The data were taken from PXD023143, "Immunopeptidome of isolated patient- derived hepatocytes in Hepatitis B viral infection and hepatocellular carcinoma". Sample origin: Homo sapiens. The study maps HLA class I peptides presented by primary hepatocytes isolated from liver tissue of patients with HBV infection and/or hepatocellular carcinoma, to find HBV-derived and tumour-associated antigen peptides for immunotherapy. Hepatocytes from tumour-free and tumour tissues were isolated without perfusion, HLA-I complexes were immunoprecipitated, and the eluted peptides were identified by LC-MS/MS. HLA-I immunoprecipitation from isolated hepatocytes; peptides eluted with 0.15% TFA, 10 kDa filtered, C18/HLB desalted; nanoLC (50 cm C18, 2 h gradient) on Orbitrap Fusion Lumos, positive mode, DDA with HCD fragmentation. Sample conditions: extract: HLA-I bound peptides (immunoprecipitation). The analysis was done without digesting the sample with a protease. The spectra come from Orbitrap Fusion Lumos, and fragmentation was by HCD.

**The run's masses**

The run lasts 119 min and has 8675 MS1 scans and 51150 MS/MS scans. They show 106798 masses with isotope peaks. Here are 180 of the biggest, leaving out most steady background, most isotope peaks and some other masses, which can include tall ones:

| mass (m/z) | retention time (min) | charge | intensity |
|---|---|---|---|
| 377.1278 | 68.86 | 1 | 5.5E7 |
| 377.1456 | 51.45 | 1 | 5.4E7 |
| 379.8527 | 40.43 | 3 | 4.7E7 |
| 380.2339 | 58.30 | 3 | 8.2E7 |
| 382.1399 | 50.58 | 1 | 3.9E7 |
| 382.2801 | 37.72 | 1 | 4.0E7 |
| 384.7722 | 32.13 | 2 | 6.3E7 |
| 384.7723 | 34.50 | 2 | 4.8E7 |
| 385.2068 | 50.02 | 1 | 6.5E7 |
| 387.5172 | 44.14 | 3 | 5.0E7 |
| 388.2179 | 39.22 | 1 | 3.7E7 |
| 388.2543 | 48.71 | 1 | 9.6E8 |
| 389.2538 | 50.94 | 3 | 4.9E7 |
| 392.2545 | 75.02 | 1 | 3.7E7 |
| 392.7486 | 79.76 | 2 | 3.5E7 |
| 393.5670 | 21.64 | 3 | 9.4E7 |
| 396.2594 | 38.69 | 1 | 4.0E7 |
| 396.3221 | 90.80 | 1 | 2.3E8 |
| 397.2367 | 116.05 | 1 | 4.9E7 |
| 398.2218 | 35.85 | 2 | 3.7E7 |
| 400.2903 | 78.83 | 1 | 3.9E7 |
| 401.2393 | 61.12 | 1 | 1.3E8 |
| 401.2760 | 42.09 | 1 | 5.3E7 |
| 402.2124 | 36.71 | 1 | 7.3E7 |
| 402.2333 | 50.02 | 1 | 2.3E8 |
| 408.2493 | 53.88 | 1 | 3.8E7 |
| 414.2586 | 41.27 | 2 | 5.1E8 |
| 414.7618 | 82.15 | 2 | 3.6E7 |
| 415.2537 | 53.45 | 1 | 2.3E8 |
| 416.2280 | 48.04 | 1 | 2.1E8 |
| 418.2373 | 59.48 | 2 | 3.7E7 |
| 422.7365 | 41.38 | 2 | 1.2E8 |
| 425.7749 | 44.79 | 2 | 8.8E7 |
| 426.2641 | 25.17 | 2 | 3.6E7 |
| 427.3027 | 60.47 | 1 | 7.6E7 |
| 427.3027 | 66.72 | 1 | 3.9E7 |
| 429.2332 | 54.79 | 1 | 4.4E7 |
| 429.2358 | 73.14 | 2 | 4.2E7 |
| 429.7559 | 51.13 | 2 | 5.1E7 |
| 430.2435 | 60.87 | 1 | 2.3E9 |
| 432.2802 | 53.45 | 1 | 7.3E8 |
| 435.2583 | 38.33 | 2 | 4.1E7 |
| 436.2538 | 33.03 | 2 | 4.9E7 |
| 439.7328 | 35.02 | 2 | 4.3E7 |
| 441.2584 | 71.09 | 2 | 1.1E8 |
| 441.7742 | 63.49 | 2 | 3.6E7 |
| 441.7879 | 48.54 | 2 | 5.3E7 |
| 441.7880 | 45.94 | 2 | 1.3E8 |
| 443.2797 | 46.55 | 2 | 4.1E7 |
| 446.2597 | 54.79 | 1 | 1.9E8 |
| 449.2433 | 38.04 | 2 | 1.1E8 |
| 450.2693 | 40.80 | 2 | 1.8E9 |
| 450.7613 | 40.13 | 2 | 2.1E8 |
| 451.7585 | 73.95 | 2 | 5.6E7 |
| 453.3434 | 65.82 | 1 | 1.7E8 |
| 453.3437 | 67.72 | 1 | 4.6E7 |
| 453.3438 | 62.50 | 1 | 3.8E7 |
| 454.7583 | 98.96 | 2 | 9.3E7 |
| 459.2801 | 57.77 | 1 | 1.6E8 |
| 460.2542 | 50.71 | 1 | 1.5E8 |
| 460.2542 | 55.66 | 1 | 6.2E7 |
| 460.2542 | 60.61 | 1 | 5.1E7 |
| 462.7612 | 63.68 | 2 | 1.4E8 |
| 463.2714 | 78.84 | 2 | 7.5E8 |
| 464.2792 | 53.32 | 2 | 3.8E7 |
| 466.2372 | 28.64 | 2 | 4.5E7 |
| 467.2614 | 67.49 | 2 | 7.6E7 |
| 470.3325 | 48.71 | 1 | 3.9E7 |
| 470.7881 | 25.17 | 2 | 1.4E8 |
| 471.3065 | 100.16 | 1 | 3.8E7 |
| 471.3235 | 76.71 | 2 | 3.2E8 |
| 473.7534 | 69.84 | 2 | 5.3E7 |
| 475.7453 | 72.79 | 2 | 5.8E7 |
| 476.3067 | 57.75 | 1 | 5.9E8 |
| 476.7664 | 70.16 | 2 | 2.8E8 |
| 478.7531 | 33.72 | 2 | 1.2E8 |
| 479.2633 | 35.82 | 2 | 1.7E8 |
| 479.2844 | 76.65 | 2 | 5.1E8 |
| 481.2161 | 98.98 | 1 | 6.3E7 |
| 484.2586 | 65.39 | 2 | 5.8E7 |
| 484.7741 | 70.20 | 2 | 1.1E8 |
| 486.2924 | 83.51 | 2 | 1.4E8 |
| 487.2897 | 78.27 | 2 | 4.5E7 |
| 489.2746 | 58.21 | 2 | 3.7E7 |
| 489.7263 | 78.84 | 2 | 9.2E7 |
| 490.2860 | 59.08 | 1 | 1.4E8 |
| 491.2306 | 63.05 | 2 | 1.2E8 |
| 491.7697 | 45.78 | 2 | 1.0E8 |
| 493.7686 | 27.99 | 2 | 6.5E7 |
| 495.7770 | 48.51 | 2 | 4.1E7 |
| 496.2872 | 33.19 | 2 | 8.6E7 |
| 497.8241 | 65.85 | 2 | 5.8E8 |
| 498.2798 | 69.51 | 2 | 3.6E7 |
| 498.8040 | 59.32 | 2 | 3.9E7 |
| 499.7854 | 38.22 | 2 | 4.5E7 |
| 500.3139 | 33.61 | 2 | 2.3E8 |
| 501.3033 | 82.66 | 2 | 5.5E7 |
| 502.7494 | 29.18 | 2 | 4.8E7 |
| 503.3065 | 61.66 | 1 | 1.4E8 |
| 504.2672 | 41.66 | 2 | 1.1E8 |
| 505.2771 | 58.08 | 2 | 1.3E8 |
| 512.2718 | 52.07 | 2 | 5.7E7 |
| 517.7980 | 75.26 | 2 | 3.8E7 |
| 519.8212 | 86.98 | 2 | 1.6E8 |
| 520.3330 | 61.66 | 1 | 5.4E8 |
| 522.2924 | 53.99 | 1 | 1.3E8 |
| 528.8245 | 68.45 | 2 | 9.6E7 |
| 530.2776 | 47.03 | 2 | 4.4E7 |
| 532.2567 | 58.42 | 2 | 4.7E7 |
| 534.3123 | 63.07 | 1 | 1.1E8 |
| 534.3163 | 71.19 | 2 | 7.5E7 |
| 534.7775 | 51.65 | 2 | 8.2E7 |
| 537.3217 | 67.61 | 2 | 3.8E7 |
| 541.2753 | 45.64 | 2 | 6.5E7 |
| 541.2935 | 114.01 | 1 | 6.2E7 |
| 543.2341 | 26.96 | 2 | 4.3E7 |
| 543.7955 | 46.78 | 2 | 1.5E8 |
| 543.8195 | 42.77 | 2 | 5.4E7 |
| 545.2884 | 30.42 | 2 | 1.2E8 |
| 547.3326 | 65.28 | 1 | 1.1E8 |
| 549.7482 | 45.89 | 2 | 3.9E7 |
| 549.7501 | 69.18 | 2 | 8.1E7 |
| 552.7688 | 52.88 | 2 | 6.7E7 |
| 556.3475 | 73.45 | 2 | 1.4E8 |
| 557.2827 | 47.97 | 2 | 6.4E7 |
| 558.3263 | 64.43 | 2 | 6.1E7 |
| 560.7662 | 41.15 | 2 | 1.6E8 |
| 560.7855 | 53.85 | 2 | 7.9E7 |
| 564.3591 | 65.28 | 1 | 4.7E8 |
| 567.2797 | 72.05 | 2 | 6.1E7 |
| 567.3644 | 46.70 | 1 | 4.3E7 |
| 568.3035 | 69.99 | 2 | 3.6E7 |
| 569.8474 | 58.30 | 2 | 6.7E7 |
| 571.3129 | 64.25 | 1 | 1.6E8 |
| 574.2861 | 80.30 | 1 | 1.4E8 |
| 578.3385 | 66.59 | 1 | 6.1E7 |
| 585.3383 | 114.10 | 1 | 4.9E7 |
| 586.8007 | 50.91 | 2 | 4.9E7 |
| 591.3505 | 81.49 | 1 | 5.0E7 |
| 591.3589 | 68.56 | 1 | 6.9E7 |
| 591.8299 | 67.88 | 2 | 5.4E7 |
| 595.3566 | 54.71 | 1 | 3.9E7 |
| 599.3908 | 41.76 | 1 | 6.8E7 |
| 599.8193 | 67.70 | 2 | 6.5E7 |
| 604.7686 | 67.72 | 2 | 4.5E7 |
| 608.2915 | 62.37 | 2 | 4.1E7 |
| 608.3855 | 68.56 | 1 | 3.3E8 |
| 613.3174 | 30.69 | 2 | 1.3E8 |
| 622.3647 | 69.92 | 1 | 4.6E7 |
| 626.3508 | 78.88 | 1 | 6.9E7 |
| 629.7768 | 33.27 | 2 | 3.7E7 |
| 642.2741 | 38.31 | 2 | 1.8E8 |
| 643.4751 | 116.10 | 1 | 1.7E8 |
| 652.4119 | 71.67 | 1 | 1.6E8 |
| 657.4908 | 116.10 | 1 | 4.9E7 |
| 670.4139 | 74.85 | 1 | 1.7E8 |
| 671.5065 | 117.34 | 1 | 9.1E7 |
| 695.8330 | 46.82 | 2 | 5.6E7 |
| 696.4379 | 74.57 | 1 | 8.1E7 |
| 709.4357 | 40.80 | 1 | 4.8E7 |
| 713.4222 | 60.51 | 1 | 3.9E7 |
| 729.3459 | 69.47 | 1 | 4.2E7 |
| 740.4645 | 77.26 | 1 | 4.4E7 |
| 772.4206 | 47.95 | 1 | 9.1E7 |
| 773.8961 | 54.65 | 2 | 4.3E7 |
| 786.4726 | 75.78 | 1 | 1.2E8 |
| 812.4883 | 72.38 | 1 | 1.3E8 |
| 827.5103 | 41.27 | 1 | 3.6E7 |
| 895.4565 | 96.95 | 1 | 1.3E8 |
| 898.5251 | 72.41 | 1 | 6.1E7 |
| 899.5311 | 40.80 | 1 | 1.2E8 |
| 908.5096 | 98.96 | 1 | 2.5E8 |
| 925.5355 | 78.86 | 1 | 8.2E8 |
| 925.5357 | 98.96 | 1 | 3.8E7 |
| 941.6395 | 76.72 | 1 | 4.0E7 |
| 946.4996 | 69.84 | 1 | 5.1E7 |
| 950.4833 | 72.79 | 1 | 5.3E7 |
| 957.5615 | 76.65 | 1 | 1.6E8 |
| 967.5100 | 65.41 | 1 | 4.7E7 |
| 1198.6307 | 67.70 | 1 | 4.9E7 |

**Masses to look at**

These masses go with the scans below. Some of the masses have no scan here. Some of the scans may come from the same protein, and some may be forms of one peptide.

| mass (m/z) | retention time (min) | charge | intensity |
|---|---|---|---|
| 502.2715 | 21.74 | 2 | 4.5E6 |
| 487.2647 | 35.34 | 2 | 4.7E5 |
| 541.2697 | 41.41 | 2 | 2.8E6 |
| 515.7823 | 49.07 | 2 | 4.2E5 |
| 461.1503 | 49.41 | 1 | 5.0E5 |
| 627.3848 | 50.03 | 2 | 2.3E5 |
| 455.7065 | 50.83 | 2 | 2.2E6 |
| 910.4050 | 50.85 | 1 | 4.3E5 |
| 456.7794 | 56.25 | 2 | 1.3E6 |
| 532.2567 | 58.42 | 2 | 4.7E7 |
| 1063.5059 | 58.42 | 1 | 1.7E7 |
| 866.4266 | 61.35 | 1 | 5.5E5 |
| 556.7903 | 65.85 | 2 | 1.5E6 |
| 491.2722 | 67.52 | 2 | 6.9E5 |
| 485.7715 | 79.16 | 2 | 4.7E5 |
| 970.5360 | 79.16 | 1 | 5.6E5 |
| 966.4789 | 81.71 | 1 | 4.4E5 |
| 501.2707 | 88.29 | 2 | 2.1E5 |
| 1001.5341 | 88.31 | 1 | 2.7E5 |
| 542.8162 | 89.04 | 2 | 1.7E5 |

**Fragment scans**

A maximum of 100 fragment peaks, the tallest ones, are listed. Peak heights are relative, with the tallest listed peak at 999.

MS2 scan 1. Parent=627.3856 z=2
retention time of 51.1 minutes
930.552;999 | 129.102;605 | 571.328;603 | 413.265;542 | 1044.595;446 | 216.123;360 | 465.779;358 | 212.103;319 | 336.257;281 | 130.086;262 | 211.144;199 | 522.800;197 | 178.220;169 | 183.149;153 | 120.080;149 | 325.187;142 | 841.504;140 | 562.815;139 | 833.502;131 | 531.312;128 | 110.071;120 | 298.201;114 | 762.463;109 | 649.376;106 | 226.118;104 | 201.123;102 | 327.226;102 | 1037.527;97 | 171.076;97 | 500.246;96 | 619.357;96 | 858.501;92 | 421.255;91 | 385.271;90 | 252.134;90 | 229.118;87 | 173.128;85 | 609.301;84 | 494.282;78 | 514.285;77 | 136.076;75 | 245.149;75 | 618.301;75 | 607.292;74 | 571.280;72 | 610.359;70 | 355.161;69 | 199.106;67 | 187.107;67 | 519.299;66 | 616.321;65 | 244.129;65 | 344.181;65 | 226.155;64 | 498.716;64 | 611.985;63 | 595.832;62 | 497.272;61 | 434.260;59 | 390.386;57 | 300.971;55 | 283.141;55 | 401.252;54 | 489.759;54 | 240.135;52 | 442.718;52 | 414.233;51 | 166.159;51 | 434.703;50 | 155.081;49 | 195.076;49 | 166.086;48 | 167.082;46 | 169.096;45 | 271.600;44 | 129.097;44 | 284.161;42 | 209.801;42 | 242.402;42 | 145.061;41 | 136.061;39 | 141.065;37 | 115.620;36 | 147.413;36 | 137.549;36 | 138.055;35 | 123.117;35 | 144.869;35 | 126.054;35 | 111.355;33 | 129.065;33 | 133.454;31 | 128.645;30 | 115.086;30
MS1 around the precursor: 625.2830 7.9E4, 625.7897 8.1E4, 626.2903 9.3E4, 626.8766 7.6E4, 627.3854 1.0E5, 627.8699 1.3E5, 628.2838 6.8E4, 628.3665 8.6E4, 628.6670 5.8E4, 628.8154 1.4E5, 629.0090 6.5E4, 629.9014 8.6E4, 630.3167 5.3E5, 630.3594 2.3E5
Candidate peptides: not identified
A peptide near this m/z would explain some peaks: LPNPALQRFKA/2 at m/z 627.87, with b2 211.144, b3 325.187, y5 649.376, y6 762.463, y7 833.502, y8 930.552, y9 1044.595

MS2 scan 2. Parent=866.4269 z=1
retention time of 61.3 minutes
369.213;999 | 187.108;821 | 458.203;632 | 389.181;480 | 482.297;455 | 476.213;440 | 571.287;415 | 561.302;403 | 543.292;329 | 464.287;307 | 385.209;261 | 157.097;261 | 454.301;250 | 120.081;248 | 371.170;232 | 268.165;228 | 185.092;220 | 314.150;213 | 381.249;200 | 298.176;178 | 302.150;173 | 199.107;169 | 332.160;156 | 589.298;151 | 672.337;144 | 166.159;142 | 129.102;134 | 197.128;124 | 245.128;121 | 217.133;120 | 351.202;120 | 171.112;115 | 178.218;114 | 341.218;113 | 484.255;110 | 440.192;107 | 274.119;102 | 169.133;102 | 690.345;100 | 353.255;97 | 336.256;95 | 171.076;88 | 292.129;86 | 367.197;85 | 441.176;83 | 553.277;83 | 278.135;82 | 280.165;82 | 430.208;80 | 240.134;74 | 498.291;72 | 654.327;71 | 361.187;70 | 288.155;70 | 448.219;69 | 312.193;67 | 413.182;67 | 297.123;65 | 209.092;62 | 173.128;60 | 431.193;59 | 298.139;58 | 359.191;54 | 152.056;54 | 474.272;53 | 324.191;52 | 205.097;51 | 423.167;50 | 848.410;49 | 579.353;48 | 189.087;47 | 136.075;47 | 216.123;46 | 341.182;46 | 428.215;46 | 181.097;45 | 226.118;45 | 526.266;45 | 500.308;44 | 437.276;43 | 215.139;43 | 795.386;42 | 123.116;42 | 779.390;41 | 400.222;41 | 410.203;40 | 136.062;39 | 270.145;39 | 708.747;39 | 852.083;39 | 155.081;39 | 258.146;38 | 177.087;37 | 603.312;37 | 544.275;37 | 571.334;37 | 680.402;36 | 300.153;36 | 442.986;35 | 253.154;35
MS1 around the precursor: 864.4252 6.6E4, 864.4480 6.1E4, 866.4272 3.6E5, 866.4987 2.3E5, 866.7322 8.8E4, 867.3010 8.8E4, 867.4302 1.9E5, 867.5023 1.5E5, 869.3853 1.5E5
Candidate peptides:
1. SPFGSITSA 0.99
Fragment matches:
120.081  F immonium
157.097  a2
177.087  y2
185.092  b2
240.134  int GSI-H2O
258.146  int GSI
274.119  int FGS-H2O
278.135  y3
292.129  int FGS
302.150  int PFG
332.160  b3
359.191  int GSIT
361.187  a4
371.170  b4-H2O
389.181  b4
448.219  a5
458.203  b5-H2O
476.213  b5
561.302  a6
571.287  b6-H2O
589.298  b6
603.312  int PFGSIT
672.337  b7-H2O
690.345  b7
779.390  y8
848.410  prec-H2O

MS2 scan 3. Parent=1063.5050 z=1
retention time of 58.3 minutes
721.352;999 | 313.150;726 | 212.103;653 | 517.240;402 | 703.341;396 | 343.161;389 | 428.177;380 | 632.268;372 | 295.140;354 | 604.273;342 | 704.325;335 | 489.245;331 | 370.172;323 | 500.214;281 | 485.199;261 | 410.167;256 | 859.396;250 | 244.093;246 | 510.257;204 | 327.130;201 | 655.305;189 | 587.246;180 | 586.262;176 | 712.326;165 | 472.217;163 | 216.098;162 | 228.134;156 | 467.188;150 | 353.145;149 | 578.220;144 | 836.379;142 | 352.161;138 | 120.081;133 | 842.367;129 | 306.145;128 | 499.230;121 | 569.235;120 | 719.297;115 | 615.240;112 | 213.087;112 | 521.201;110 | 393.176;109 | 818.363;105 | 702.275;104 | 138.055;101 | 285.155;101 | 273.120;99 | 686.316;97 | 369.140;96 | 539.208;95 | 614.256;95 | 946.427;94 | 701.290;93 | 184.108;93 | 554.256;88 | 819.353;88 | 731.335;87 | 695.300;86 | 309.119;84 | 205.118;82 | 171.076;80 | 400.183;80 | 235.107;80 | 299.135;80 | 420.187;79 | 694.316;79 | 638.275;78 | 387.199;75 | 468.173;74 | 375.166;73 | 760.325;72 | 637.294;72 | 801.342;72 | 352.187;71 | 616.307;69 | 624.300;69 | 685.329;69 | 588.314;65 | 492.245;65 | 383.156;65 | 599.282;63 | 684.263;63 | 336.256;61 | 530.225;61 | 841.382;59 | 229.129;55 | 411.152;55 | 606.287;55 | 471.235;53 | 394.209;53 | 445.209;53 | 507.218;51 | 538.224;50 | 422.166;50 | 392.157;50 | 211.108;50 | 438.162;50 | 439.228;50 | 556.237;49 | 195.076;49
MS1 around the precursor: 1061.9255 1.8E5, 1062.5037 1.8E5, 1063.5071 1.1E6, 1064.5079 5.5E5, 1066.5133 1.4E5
Candidate peptides:
1. VQDPNTGFSV 0.99
Fragment matches:
120.081  F immonium
205.118  y2
228.134  b2
273.120  int NTG
295.140  int PNT-H2O
306.145  int TGF
313.150  int PNT
327.130  int DPN
343.161  b3
352.187  y3
370.172  int PNTG
393.176  int TGFS
420.187  int NTGF
428.177  int DPNT
492.245  y5-H2O
510.257  y5
517.240  int PNTGF
554.256  b5
604.273  int PNTGFS
606.287  y6-H2O
624.300  y6
637.294  b6-H2O
638.275  b6-NH3
655.305  b6
694.316  b7-H2O
695.300  b7-NH3
703.341  y7-H2O
704.325  y7-NH3
712.326  b7
721.352  y7
818.363  y8-H2O
819.353  y8-NH3
836.379  y8
841.382  b8-H2O
842.367  b8-NH3
859.396  b8
946.427  b9

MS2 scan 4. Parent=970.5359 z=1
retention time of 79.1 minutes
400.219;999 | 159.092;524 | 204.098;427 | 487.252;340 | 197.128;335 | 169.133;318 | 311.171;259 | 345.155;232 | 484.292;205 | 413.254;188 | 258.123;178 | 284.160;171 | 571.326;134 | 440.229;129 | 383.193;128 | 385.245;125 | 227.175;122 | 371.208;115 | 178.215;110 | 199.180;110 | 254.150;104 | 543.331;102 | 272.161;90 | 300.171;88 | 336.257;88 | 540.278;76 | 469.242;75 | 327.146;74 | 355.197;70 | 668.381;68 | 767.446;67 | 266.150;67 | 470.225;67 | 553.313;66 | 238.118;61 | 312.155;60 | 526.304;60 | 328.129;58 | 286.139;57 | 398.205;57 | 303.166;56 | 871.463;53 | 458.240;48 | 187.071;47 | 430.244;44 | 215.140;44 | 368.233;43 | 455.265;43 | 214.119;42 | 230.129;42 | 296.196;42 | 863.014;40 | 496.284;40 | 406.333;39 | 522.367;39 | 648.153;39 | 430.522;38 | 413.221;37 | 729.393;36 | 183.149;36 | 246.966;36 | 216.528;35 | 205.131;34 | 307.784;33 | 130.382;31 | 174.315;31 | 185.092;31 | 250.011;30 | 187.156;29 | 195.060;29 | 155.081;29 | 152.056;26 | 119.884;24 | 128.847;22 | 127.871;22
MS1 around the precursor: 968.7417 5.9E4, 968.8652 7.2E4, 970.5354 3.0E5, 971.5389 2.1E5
Candidate peptides:
1. LLWASPVNA 0.99
Fragment matches:
159.092  W immonium
169.133  int PV-CO
185.092  int SP
197.128  int PV
199.180  a2
204.098  y2
214.119  int VN
227.175  b2
230.129  int WA-CO
258.123  int WA
266.150  int SPV-H2O
284.160  int SPV
300.171  int LW
303.166  y3
311.171  int PVN
327.146  int WAS-H2O
345.155  int WAS
355.197  int ASPV
371.208  int LWA
383.193  y4-NH3
398.205  int SPVN
400.219  y4
413.254  b3
458.240  int LWAS
469.242  y5-H2O
470.225  y5-NH3
484.292  b4
487.252  y5
540.278  y6-H2O
543.331  a5
553.313  b5-H2O
571.326  b5
668.381  b6
767.446  b7

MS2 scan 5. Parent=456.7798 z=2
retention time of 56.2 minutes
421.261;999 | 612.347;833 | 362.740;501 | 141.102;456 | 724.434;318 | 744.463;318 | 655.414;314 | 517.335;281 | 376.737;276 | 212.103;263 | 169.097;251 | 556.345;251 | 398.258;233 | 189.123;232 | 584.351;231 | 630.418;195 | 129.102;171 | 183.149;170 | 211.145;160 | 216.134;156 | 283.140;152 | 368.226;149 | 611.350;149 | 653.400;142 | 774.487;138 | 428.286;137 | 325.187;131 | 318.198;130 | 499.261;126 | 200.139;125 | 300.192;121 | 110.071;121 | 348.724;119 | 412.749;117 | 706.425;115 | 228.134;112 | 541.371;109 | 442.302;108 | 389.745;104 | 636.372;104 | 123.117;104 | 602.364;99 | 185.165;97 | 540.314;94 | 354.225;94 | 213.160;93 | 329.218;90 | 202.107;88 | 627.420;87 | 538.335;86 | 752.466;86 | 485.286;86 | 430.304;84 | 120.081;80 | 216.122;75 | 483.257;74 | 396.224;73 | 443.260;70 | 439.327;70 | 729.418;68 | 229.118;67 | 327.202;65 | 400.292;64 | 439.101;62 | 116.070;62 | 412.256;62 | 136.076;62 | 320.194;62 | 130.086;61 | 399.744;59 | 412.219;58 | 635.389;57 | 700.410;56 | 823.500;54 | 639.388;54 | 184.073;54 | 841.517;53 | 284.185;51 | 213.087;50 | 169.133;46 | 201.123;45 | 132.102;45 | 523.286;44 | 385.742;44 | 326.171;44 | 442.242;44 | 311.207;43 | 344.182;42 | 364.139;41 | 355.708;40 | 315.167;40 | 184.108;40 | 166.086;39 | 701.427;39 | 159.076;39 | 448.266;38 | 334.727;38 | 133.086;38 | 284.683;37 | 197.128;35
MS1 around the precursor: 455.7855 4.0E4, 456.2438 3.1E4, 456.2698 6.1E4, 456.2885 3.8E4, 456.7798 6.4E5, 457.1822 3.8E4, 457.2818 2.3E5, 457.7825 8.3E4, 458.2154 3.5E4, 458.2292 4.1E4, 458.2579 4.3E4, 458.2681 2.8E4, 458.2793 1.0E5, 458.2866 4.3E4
Candidate peptides:
1. APNLSKLVA 0.99
Fragment matches:
141.102  a2
169.097  b2
189.123  y2
283.140  b3
311.207  int LSK-H2O
315.167  int NLS
325.187  int PNL
329.218  int LSK
368.226  a4
396.224  b4
412.219  int PNLS
412.256  b8++
412.749  y8-NH3++
421.261  y8++
428.286  int SKLV
430.304  y4
442.302  int LSKL
443.260  int NLSK
448.266  prec-NH3++
483.257  b5
517.335  y5
540.314  int PNLSK
611.350  b6
630.418  y6
653.400  int PNLSKL
706.425  b7-H2O
724.434  b7
744.463  y7
823.500  b8
841.517  y8

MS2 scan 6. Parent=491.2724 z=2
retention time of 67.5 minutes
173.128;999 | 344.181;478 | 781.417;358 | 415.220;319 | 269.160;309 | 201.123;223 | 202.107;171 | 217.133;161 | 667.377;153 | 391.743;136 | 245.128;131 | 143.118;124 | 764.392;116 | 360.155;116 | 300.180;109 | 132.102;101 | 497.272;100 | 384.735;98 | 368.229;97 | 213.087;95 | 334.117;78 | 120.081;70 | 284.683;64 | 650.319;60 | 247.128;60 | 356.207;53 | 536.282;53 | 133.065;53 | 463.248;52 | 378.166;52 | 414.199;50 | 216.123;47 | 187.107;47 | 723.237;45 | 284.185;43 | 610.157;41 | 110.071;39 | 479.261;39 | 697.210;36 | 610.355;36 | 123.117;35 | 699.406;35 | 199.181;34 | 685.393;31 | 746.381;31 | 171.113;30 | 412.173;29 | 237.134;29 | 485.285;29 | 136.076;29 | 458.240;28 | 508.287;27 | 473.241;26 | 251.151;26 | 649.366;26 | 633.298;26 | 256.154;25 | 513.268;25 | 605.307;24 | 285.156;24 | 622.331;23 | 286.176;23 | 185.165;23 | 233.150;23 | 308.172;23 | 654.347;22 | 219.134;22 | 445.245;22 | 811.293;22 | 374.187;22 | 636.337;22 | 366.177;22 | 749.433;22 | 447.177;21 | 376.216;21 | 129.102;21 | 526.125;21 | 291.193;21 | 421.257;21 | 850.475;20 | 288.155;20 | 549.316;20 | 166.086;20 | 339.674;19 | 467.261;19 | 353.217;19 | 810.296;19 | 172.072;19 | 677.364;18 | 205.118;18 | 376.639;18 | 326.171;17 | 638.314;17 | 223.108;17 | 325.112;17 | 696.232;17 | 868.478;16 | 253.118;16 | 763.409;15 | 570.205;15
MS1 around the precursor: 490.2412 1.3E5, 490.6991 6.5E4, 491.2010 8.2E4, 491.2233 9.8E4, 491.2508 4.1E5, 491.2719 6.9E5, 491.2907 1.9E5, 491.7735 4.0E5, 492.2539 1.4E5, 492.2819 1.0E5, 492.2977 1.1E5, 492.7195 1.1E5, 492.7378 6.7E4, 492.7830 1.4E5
Candidate peptides:
1. SLNGLEVHL 0.99
Fragment matches:
110.071  H immonium
132.102  y1
173.128  a2
201.123  b2
251.151  y2-H2O
269.160  y2
285.156  int LNG
366.177  int EVH
368.229  y3
414.199  int NGLE
467.261  b5-H2O
479.261  y4-H2O
497.272  y4
610.355  y5
649.366  y6-H2O
667.377  y6
763.409  y7-H2O
764.392  y7-NH3
781.417  y7

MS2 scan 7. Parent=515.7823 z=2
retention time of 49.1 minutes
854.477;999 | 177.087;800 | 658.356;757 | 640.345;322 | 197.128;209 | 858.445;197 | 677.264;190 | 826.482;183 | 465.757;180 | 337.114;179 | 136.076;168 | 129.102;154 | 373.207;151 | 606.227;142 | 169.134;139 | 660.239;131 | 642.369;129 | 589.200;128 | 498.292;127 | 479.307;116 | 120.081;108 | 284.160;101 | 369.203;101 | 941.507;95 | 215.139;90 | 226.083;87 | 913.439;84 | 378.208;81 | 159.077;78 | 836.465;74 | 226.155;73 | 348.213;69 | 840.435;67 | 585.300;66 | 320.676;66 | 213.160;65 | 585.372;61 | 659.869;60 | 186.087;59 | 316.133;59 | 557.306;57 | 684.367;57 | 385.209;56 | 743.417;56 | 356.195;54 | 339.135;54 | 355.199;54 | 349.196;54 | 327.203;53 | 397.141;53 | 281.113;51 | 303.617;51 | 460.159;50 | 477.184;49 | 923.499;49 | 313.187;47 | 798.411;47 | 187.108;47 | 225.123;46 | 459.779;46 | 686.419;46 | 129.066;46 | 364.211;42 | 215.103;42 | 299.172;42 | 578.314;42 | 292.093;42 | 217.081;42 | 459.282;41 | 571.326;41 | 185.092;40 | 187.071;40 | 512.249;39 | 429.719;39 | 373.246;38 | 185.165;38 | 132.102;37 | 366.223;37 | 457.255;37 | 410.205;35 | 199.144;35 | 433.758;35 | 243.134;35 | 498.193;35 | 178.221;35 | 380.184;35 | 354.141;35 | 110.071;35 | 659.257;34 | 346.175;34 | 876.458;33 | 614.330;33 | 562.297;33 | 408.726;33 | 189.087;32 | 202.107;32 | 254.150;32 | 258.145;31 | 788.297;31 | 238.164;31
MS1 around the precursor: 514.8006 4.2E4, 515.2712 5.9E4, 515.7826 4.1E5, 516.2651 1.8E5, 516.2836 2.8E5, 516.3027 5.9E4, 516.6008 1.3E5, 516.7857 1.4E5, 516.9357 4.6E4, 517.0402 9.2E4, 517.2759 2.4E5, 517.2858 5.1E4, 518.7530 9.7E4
Candidate peptides:
1. KPSPFTPVSA 0.99
Fragment matches:
120.081  F immonium
159.077  y2-H2O
169.134  int PV-CO
177.087  y2
185.092  int PS
187.108  int VS
197.128  int PV
226.155  b2
258.145  y3-H2O
284.160  int PVS
313.187  b3
320.676  b6-H2O++
346.175  int PFT
355.199  y4-H2O
369.203  b7-H2O++
373.207  y4
378.208  b7++
385.209  int TPVS
557.306  b5
640.345  b6-H2O
658.356  b6
826.482  a8
836.465  b8-H2O
854.477  b8
923.499  b9-H2O
941.507  b9

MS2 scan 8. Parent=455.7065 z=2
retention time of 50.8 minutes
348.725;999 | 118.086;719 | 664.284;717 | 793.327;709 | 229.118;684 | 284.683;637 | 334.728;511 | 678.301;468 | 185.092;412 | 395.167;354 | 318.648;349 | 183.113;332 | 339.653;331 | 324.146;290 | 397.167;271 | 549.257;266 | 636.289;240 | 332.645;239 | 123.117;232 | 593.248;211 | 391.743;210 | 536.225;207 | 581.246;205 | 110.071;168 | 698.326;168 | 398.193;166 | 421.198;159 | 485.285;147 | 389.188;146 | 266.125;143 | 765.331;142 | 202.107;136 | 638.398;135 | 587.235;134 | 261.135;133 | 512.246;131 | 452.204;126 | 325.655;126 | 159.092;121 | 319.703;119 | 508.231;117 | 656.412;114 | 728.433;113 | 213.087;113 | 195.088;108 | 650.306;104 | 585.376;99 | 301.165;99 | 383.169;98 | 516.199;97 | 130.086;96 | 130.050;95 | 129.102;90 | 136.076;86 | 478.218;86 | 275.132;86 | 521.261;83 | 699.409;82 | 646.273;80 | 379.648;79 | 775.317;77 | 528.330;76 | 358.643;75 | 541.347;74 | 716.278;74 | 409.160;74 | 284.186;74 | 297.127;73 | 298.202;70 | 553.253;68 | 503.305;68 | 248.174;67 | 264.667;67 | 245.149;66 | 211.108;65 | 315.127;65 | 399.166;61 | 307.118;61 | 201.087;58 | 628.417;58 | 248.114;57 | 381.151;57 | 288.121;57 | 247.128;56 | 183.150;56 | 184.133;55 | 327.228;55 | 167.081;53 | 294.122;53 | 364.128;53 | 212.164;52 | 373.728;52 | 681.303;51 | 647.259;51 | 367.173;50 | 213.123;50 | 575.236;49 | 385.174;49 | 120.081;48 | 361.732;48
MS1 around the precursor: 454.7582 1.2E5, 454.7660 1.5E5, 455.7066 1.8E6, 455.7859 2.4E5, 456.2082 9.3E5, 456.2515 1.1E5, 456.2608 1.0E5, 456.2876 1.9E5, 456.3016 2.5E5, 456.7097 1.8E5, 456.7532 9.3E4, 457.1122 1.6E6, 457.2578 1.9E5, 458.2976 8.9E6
Candidate peptides:
1. DPWHGAEV 0.99
Fragment matches:
110.071  H immonium
118.086  y1
159.092  W immonium
185.092  a2
213.087  b2
229.118  y2-H2O
247.128  y2
266.125  int HGA
288.121  b5-H2O++
297.127  b5++
332.645  b6++
389.188  y7-H2O++
395.167  int HGAE
397.167  b7++
398.193  y7++
399.166  b3
421.198  int PWH
452.204  int WHGA
478.218  int PWHG
508.231  a4
512.246  y5
536.225  b4
549.257  int PWHGA
575.236  b5-H2O
593.248  b5
636.289  a6
646.273  b6-H2O
664.284  b6
678.301  int PWHGAE
698.326  y6
765.331  a7
775.317  b7-H2O
793.327  b7

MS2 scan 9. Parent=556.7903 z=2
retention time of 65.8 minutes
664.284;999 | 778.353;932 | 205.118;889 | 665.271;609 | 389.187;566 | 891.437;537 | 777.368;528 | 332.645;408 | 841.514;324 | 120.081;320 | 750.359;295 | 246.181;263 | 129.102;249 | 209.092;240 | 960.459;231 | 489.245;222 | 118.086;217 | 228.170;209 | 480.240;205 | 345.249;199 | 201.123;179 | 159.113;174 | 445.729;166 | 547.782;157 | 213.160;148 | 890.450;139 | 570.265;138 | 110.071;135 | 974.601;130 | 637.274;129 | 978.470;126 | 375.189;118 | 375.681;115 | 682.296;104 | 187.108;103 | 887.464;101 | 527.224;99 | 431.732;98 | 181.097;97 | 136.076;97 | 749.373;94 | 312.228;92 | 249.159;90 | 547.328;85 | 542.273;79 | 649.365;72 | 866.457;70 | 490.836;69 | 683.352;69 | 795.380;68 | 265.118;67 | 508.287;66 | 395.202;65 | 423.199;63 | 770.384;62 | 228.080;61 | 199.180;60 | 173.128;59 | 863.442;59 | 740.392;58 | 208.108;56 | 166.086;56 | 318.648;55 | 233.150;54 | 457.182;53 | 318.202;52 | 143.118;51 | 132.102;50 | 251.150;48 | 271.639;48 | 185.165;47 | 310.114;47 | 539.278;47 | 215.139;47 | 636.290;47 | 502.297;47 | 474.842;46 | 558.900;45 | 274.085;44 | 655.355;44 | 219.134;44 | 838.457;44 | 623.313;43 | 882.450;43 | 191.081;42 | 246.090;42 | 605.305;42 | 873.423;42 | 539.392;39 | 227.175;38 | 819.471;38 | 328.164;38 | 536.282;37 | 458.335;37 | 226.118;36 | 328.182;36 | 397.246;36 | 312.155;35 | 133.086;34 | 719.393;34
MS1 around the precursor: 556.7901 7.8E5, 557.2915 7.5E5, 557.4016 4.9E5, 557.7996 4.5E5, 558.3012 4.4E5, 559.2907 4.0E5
Candidate peptides:
1. QPFGDHIISV 0.95
Fragment matches:
110.071  H immonium
118.086  y1
120.081  F immonium
173.128  int IS-CO
187.108  y2-H2O
199.180  int II-CO
201.123  int IS
205.118  y2
208.108  b2-H2O
209.092  b2-NH3
226.118  b2
227.175  int II
251.150  int HI
310.114  int GDH
318.202  y3
332.645  b6-H2O++
389.187  b7-H2O++
423.199  int GDHI
445.729  b8-H2O++
457.182  int FGDH
489.245  b9-H2O++
527.224  b5-H2O
547.782  prec-H2O++
664.284  b6-H2O
665.271  b6-NH3
682.296  b6
740.392  y7
777.368  b7-H2O
778.353  b7-NH3
795.380  b7
887.464  y8
890.450  b8-H2O
891.437  b8-NH3
978.470  b9-NH3

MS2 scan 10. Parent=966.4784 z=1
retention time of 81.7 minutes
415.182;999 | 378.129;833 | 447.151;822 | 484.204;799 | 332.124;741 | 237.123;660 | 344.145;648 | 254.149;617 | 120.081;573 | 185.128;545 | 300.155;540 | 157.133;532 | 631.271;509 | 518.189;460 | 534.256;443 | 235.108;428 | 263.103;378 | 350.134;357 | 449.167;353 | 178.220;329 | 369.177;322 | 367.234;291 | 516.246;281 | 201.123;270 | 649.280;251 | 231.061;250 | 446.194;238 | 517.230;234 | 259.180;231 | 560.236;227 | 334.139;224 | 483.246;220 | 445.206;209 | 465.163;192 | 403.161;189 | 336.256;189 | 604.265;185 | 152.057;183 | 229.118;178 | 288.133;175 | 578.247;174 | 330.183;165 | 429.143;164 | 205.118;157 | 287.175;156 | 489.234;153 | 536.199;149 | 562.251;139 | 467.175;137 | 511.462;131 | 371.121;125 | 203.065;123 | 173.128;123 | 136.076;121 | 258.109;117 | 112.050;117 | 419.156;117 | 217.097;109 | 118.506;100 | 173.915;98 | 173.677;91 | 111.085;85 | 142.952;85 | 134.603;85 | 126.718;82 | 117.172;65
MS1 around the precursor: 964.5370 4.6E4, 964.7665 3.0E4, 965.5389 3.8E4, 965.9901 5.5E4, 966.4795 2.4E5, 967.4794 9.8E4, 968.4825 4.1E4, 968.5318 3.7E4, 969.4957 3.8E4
Candidate peptides:
1. ALDDFSISV 0.99
Fragment matches:
120.081  F immonium
157.133  a2
185.128  b2
205.118  y2
300.155  b3
332.124  int DFS-H2O
344.145  int LDD
350.134  int DFS
378.129  int DDF
415.182  b4
465.163  int DDFS
534.256  a5
562.251  b5
631.271  b6-H2O
649.280  b6

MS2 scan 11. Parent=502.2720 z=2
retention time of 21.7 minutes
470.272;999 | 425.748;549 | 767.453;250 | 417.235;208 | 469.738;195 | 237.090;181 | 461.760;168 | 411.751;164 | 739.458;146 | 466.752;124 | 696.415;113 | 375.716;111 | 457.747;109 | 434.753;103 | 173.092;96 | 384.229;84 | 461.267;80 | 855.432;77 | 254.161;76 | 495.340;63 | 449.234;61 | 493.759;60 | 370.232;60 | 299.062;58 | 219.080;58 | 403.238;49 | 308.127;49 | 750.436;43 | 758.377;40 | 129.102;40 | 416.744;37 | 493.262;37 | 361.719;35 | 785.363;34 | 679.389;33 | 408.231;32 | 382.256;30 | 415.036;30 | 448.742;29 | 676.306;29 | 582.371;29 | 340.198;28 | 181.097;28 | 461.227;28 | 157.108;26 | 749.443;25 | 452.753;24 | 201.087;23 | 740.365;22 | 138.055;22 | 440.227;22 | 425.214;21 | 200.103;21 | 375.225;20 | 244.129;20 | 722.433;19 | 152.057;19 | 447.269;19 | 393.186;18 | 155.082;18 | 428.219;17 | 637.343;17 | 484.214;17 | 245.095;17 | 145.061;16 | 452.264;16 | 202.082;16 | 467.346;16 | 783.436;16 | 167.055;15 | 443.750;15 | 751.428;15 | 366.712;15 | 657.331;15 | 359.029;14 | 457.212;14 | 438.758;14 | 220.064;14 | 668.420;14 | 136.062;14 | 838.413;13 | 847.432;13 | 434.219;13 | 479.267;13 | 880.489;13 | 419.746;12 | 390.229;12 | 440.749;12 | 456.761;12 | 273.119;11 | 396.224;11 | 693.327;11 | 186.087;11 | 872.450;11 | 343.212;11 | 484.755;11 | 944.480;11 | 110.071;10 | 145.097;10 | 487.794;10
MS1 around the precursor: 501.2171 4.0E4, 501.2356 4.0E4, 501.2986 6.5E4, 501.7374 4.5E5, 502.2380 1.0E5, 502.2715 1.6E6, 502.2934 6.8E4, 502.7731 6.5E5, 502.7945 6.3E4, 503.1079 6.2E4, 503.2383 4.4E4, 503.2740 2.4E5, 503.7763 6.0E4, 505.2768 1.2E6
Candidate peptides:
1. RPKLSNAM(ox)A 0.99
Fragment matches:
173.092  y2-CH4SO
219.080  y2-H2O
237.090  y2
244.129  y3-CH4SO
254.161  b2
273.119  int SNA
308.127  y3
340.198  b6-NH3++
375.225  b7-H2O++
375.716  b7-NH3++
382.256  b3
384.229  b7++
448.742  b8-H2O++
449.234  b8-NH3++
457.747  b8++
467.346  a4
470.272  prec-CH4SO++
493.262  prec-H2O++
493.759  prec-NH3++
495.340  b4
582.371  b5
668.420  a6
679.389  b6-NH3
696.415  b6
739.458  a7
749.443  b7-H2O
767.453  b7
783.436  y8-CH4SO
847.432  y8
Another precursor seems to contribute: M(ox)PTRPGEQA/2 at m/z 501.74, with b2 245.095, y6 657.331, y7 758.377, b7 785.363, y8 855.432

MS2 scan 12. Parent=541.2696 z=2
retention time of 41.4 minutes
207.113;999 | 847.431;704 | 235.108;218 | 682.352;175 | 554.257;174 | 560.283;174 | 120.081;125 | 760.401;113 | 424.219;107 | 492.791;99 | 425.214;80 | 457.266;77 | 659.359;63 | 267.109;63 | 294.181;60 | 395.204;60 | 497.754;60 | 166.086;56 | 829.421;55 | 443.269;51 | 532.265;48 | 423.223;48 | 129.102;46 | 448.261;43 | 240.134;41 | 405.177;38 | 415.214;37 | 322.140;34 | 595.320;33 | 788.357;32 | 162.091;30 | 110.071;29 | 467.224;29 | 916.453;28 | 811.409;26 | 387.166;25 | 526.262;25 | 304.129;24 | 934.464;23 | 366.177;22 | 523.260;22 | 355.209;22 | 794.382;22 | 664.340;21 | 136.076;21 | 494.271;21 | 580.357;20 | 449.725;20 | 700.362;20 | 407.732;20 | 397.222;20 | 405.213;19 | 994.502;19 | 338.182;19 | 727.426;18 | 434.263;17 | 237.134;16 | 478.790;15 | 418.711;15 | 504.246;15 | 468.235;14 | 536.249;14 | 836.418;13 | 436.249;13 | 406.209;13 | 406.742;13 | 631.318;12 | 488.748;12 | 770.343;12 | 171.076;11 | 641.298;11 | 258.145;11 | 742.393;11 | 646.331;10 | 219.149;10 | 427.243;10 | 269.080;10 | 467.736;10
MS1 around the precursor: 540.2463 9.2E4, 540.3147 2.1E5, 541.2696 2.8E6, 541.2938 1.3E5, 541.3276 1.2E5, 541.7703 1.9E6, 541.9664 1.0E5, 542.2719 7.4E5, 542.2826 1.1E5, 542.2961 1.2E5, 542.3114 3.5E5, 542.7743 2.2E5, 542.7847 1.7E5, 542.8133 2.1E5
Candidate peptides:
1. SFSTVHEKF 0.99
Fragment matches:
110.071  H immonium
120.081  F immonium
166.086  y1
207.113  a2
235.108  b2
237.134  int VH
240.134  int EK-H2O
258.145  int EK
267.109  int HE
294.181  y2
304.129  b3-H2O
322.140  b3
338.182  int TVH
366.177  int VHE
395.204  int HEK
405.177  b4-H2O
405.213  y3-H2O
415.214  y7-H2O++
423.223  y3
424.219  y7++
425.214  int STVH
449.725  b8-H2O++
467.224  int TVHE
488.748  y8-H2O++
494.271  int VHEK
497.754  y8++
504.246  b5-H2O
532.265  prec-H2O++
560.283  y4
742.393  y6-H2O
760.401  y6
770.343  b7-H2O
788.357  b7
829.421  y7-H2O
847.431  y7
916.453  b8
994.502  y8

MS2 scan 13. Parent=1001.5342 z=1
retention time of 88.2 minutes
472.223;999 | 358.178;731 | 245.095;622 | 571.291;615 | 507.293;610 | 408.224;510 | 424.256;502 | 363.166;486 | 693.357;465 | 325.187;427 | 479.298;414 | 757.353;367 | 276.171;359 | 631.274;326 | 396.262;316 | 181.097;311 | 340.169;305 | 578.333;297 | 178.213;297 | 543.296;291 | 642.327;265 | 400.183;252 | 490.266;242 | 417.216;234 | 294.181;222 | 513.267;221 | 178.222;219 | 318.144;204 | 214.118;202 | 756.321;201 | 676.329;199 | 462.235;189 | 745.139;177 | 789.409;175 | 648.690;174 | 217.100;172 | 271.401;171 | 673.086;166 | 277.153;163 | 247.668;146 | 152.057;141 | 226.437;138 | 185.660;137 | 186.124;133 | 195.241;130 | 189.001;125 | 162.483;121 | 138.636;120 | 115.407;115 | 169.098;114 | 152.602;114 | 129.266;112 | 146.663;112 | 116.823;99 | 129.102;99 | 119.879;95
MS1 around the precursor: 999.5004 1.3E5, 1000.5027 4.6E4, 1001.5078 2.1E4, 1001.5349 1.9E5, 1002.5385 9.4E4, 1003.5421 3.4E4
Candidate peptides:
1. M(ox)PLNVADLI 0.99
Fragment matches:
181.097  b2-CH4SO
217.100  a2
245.095  b2
294.181  b3-CH4SO
325.187  int PLN
358.178  b3
400.183  int NVAD
408.224  b4-CH4SO
424.256  int PLNV
472.223  b4
507.293  b5-CH4SO
543.296  a5
571.291  b5
578.333  b6-CH4SO
642.327  b6
693.357  b7-CH4SO
757.353  b7

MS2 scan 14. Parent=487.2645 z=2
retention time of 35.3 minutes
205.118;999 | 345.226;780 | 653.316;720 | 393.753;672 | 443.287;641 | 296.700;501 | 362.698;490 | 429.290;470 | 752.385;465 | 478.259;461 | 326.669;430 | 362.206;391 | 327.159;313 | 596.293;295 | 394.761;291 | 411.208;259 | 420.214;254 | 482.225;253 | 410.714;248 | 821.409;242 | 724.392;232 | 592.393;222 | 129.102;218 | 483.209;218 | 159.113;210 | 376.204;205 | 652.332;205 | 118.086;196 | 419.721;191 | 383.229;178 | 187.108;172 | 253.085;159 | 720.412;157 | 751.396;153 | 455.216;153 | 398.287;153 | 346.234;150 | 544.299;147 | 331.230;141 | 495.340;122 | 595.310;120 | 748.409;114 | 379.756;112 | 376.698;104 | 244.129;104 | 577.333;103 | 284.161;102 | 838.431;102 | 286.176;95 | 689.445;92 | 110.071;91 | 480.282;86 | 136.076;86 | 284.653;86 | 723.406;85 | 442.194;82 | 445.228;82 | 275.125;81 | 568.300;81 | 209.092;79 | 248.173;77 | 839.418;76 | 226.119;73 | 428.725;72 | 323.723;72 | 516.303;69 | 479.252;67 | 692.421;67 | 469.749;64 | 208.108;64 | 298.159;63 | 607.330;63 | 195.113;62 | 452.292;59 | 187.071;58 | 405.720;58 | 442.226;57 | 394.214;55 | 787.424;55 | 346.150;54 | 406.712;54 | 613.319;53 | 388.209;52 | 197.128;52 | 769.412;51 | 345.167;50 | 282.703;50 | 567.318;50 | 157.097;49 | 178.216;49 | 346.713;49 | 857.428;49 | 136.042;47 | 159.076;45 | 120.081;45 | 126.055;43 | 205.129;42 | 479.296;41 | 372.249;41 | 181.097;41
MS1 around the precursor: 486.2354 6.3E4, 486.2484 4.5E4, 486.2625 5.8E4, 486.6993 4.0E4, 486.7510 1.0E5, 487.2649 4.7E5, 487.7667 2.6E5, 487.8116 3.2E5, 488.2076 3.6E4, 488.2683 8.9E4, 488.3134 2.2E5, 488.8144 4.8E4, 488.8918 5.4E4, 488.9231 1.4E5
Candidate peptides:
1. QPHHIGVSV 0.98
Fragment matches:
110.071  H immonium
118.086  y1
129.102  int GV-CO
157.097  int GV
187.108  y2-H2O
205.118  y2
208.108  b2-H2O
209.092  b2-NH3
226.119  b2
244.129  int GVS
275.125  int HH
286.176  y3-H2O
298.159  b5-H2O++
326.669  b6-H2O++
327.159  b6-NH3++
345.167  b3-H2O
346.150  b3-NH3
376.204  b7-H2O++
376.698  b7-NH3++
388.209  int HHI
419.721  b8-H2O++
420.214  b8-NH3++
428.725  b8++
445.228  int HHIG
478.259  prec-H2O++
482.225  b4-H2O
483.209  b4-NH3
595.310  b5-H2O
596.293  b5-NH3
613.319  b5
652.332  b6-H2O
653.316  b6-NH3
748.409  y7
751.396  b7-H2O
752.385  b7-NH3
769.412  b7
838.431  b8-H2O
839.418  b8-NH3

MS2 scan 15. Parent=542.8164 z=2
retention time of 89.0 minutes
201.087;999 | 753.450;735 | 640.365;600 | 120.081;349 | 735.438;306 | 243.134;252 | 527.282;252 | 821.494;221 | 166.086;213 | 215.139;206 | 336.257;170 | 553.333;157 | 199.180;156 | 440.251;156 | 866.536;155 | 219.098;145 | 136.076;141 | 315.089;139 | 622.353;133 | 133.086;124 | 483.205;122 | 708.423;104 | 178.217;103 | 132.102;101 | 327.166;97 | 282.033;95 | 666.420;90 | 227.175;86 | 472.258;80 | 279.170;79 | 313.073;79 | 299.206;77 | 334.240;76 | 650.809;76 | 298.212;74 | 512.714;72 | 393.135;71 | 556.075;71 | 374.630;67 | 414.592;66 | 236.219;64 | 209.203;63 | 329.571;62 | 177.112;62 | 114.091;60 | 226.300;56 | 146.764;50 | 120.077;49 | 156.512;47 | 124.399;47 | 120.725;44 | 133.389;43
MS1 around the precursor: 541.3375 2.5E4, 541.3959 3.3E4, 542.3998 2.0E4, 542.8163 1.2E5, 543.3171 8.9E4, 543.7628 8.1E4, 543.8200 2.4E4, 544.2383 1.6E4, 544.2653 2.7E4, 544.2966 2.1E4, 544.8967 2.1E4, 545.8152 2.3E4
Candidate peptides:
1. LLATPGSLAEL 0.95
Fragment matches:
114.091  y1-H2O
132.102  y1
199.180  a2
227.175  b2
243.134  y2-H2O
298.212  b3
327.166  int ATPG
553.333  b6
622.353  b7-H2O
640.365  b7
735.438  b8-H2O
753.450  b8

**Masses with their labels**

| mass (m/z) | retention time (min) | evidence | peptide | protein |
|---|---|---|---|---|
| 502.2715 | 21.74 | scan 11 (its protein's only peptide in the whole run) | RPKLSNAM(ox)A | GPS2 (rests on one peptide) |
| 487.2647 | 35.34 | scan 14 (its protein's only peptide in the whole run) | QPHHIGVSV | NFIA (rests on one peptide) |
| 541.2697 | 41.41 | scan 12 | SFSTVHEKF | WDR36 |
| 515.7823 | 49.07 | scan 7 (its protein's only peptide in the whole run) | KPSPFTPVSA | ALDH9A1 (rests on one peptide) |
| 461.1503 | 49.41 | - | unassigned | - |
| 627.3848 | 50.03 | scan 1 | unassigned | - |
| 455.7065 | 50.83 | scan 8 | DPWHGAEV | ITIH1 |
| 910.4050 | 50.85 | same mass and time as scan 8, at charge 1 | DPWHGAEV | ITIH1 |
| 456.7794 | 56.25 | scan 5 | APNLSKLVA | PLOD1 |
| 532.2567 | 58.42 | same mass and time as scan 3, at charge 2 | VQDPNTGFSV | ITIH1 |
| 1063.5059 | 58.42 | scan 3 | VQDPNTGFSV | ITIH1 |
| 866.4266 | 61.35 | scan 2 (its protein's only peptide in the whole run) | SPFGSITSA | PABPC4 (rests on one peptide) |
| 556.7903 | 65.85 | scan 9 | QPFGDHIISV | WDR36 |
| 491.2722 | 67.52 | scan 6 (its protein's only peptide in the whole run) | SLNGLEVHL | HPS4 (rests on one peptide) |
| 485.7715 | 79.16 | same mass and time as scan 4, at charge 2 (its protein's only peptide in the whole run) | LLWASPVNA | TRBV6-1 (rests on one peptide) |
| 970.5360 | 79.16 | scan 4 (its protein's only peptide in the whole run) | LLWASPVNA | TRBV6-1 (rests on one peptide) |
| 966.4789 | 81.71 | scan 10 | ALDDFSISV | WDR36 |
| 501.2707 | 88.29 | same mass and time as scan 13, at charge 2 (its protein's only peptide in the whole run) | M(ox)PLNVADLI | EIF4A1 (rests on one peptide) |
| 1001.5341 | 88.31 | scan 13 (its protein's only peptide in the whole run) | M(ox)PLNVADLI | EIF4A1 (rests on one peptide) |
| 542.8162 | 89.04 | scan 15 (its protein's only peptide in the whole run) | LLATPGSLAEL | RHBDD3 (rests on one peptide) |

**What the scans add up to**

- Scans 3 and 8: 2 peptides of Inter-alpha-trypsin inhibitor heavy chain H1 (ITIH1, P19827). These scans cover residues 701-710 and 878-885 of its 911 residues.
- Scans 9, 10 and 12: 3 peptides of WD repeat-containing protein 36 (WDR36, Q8NI36). These scans cover residues 113-122, 350-358 and 542-550 of its 895 residues.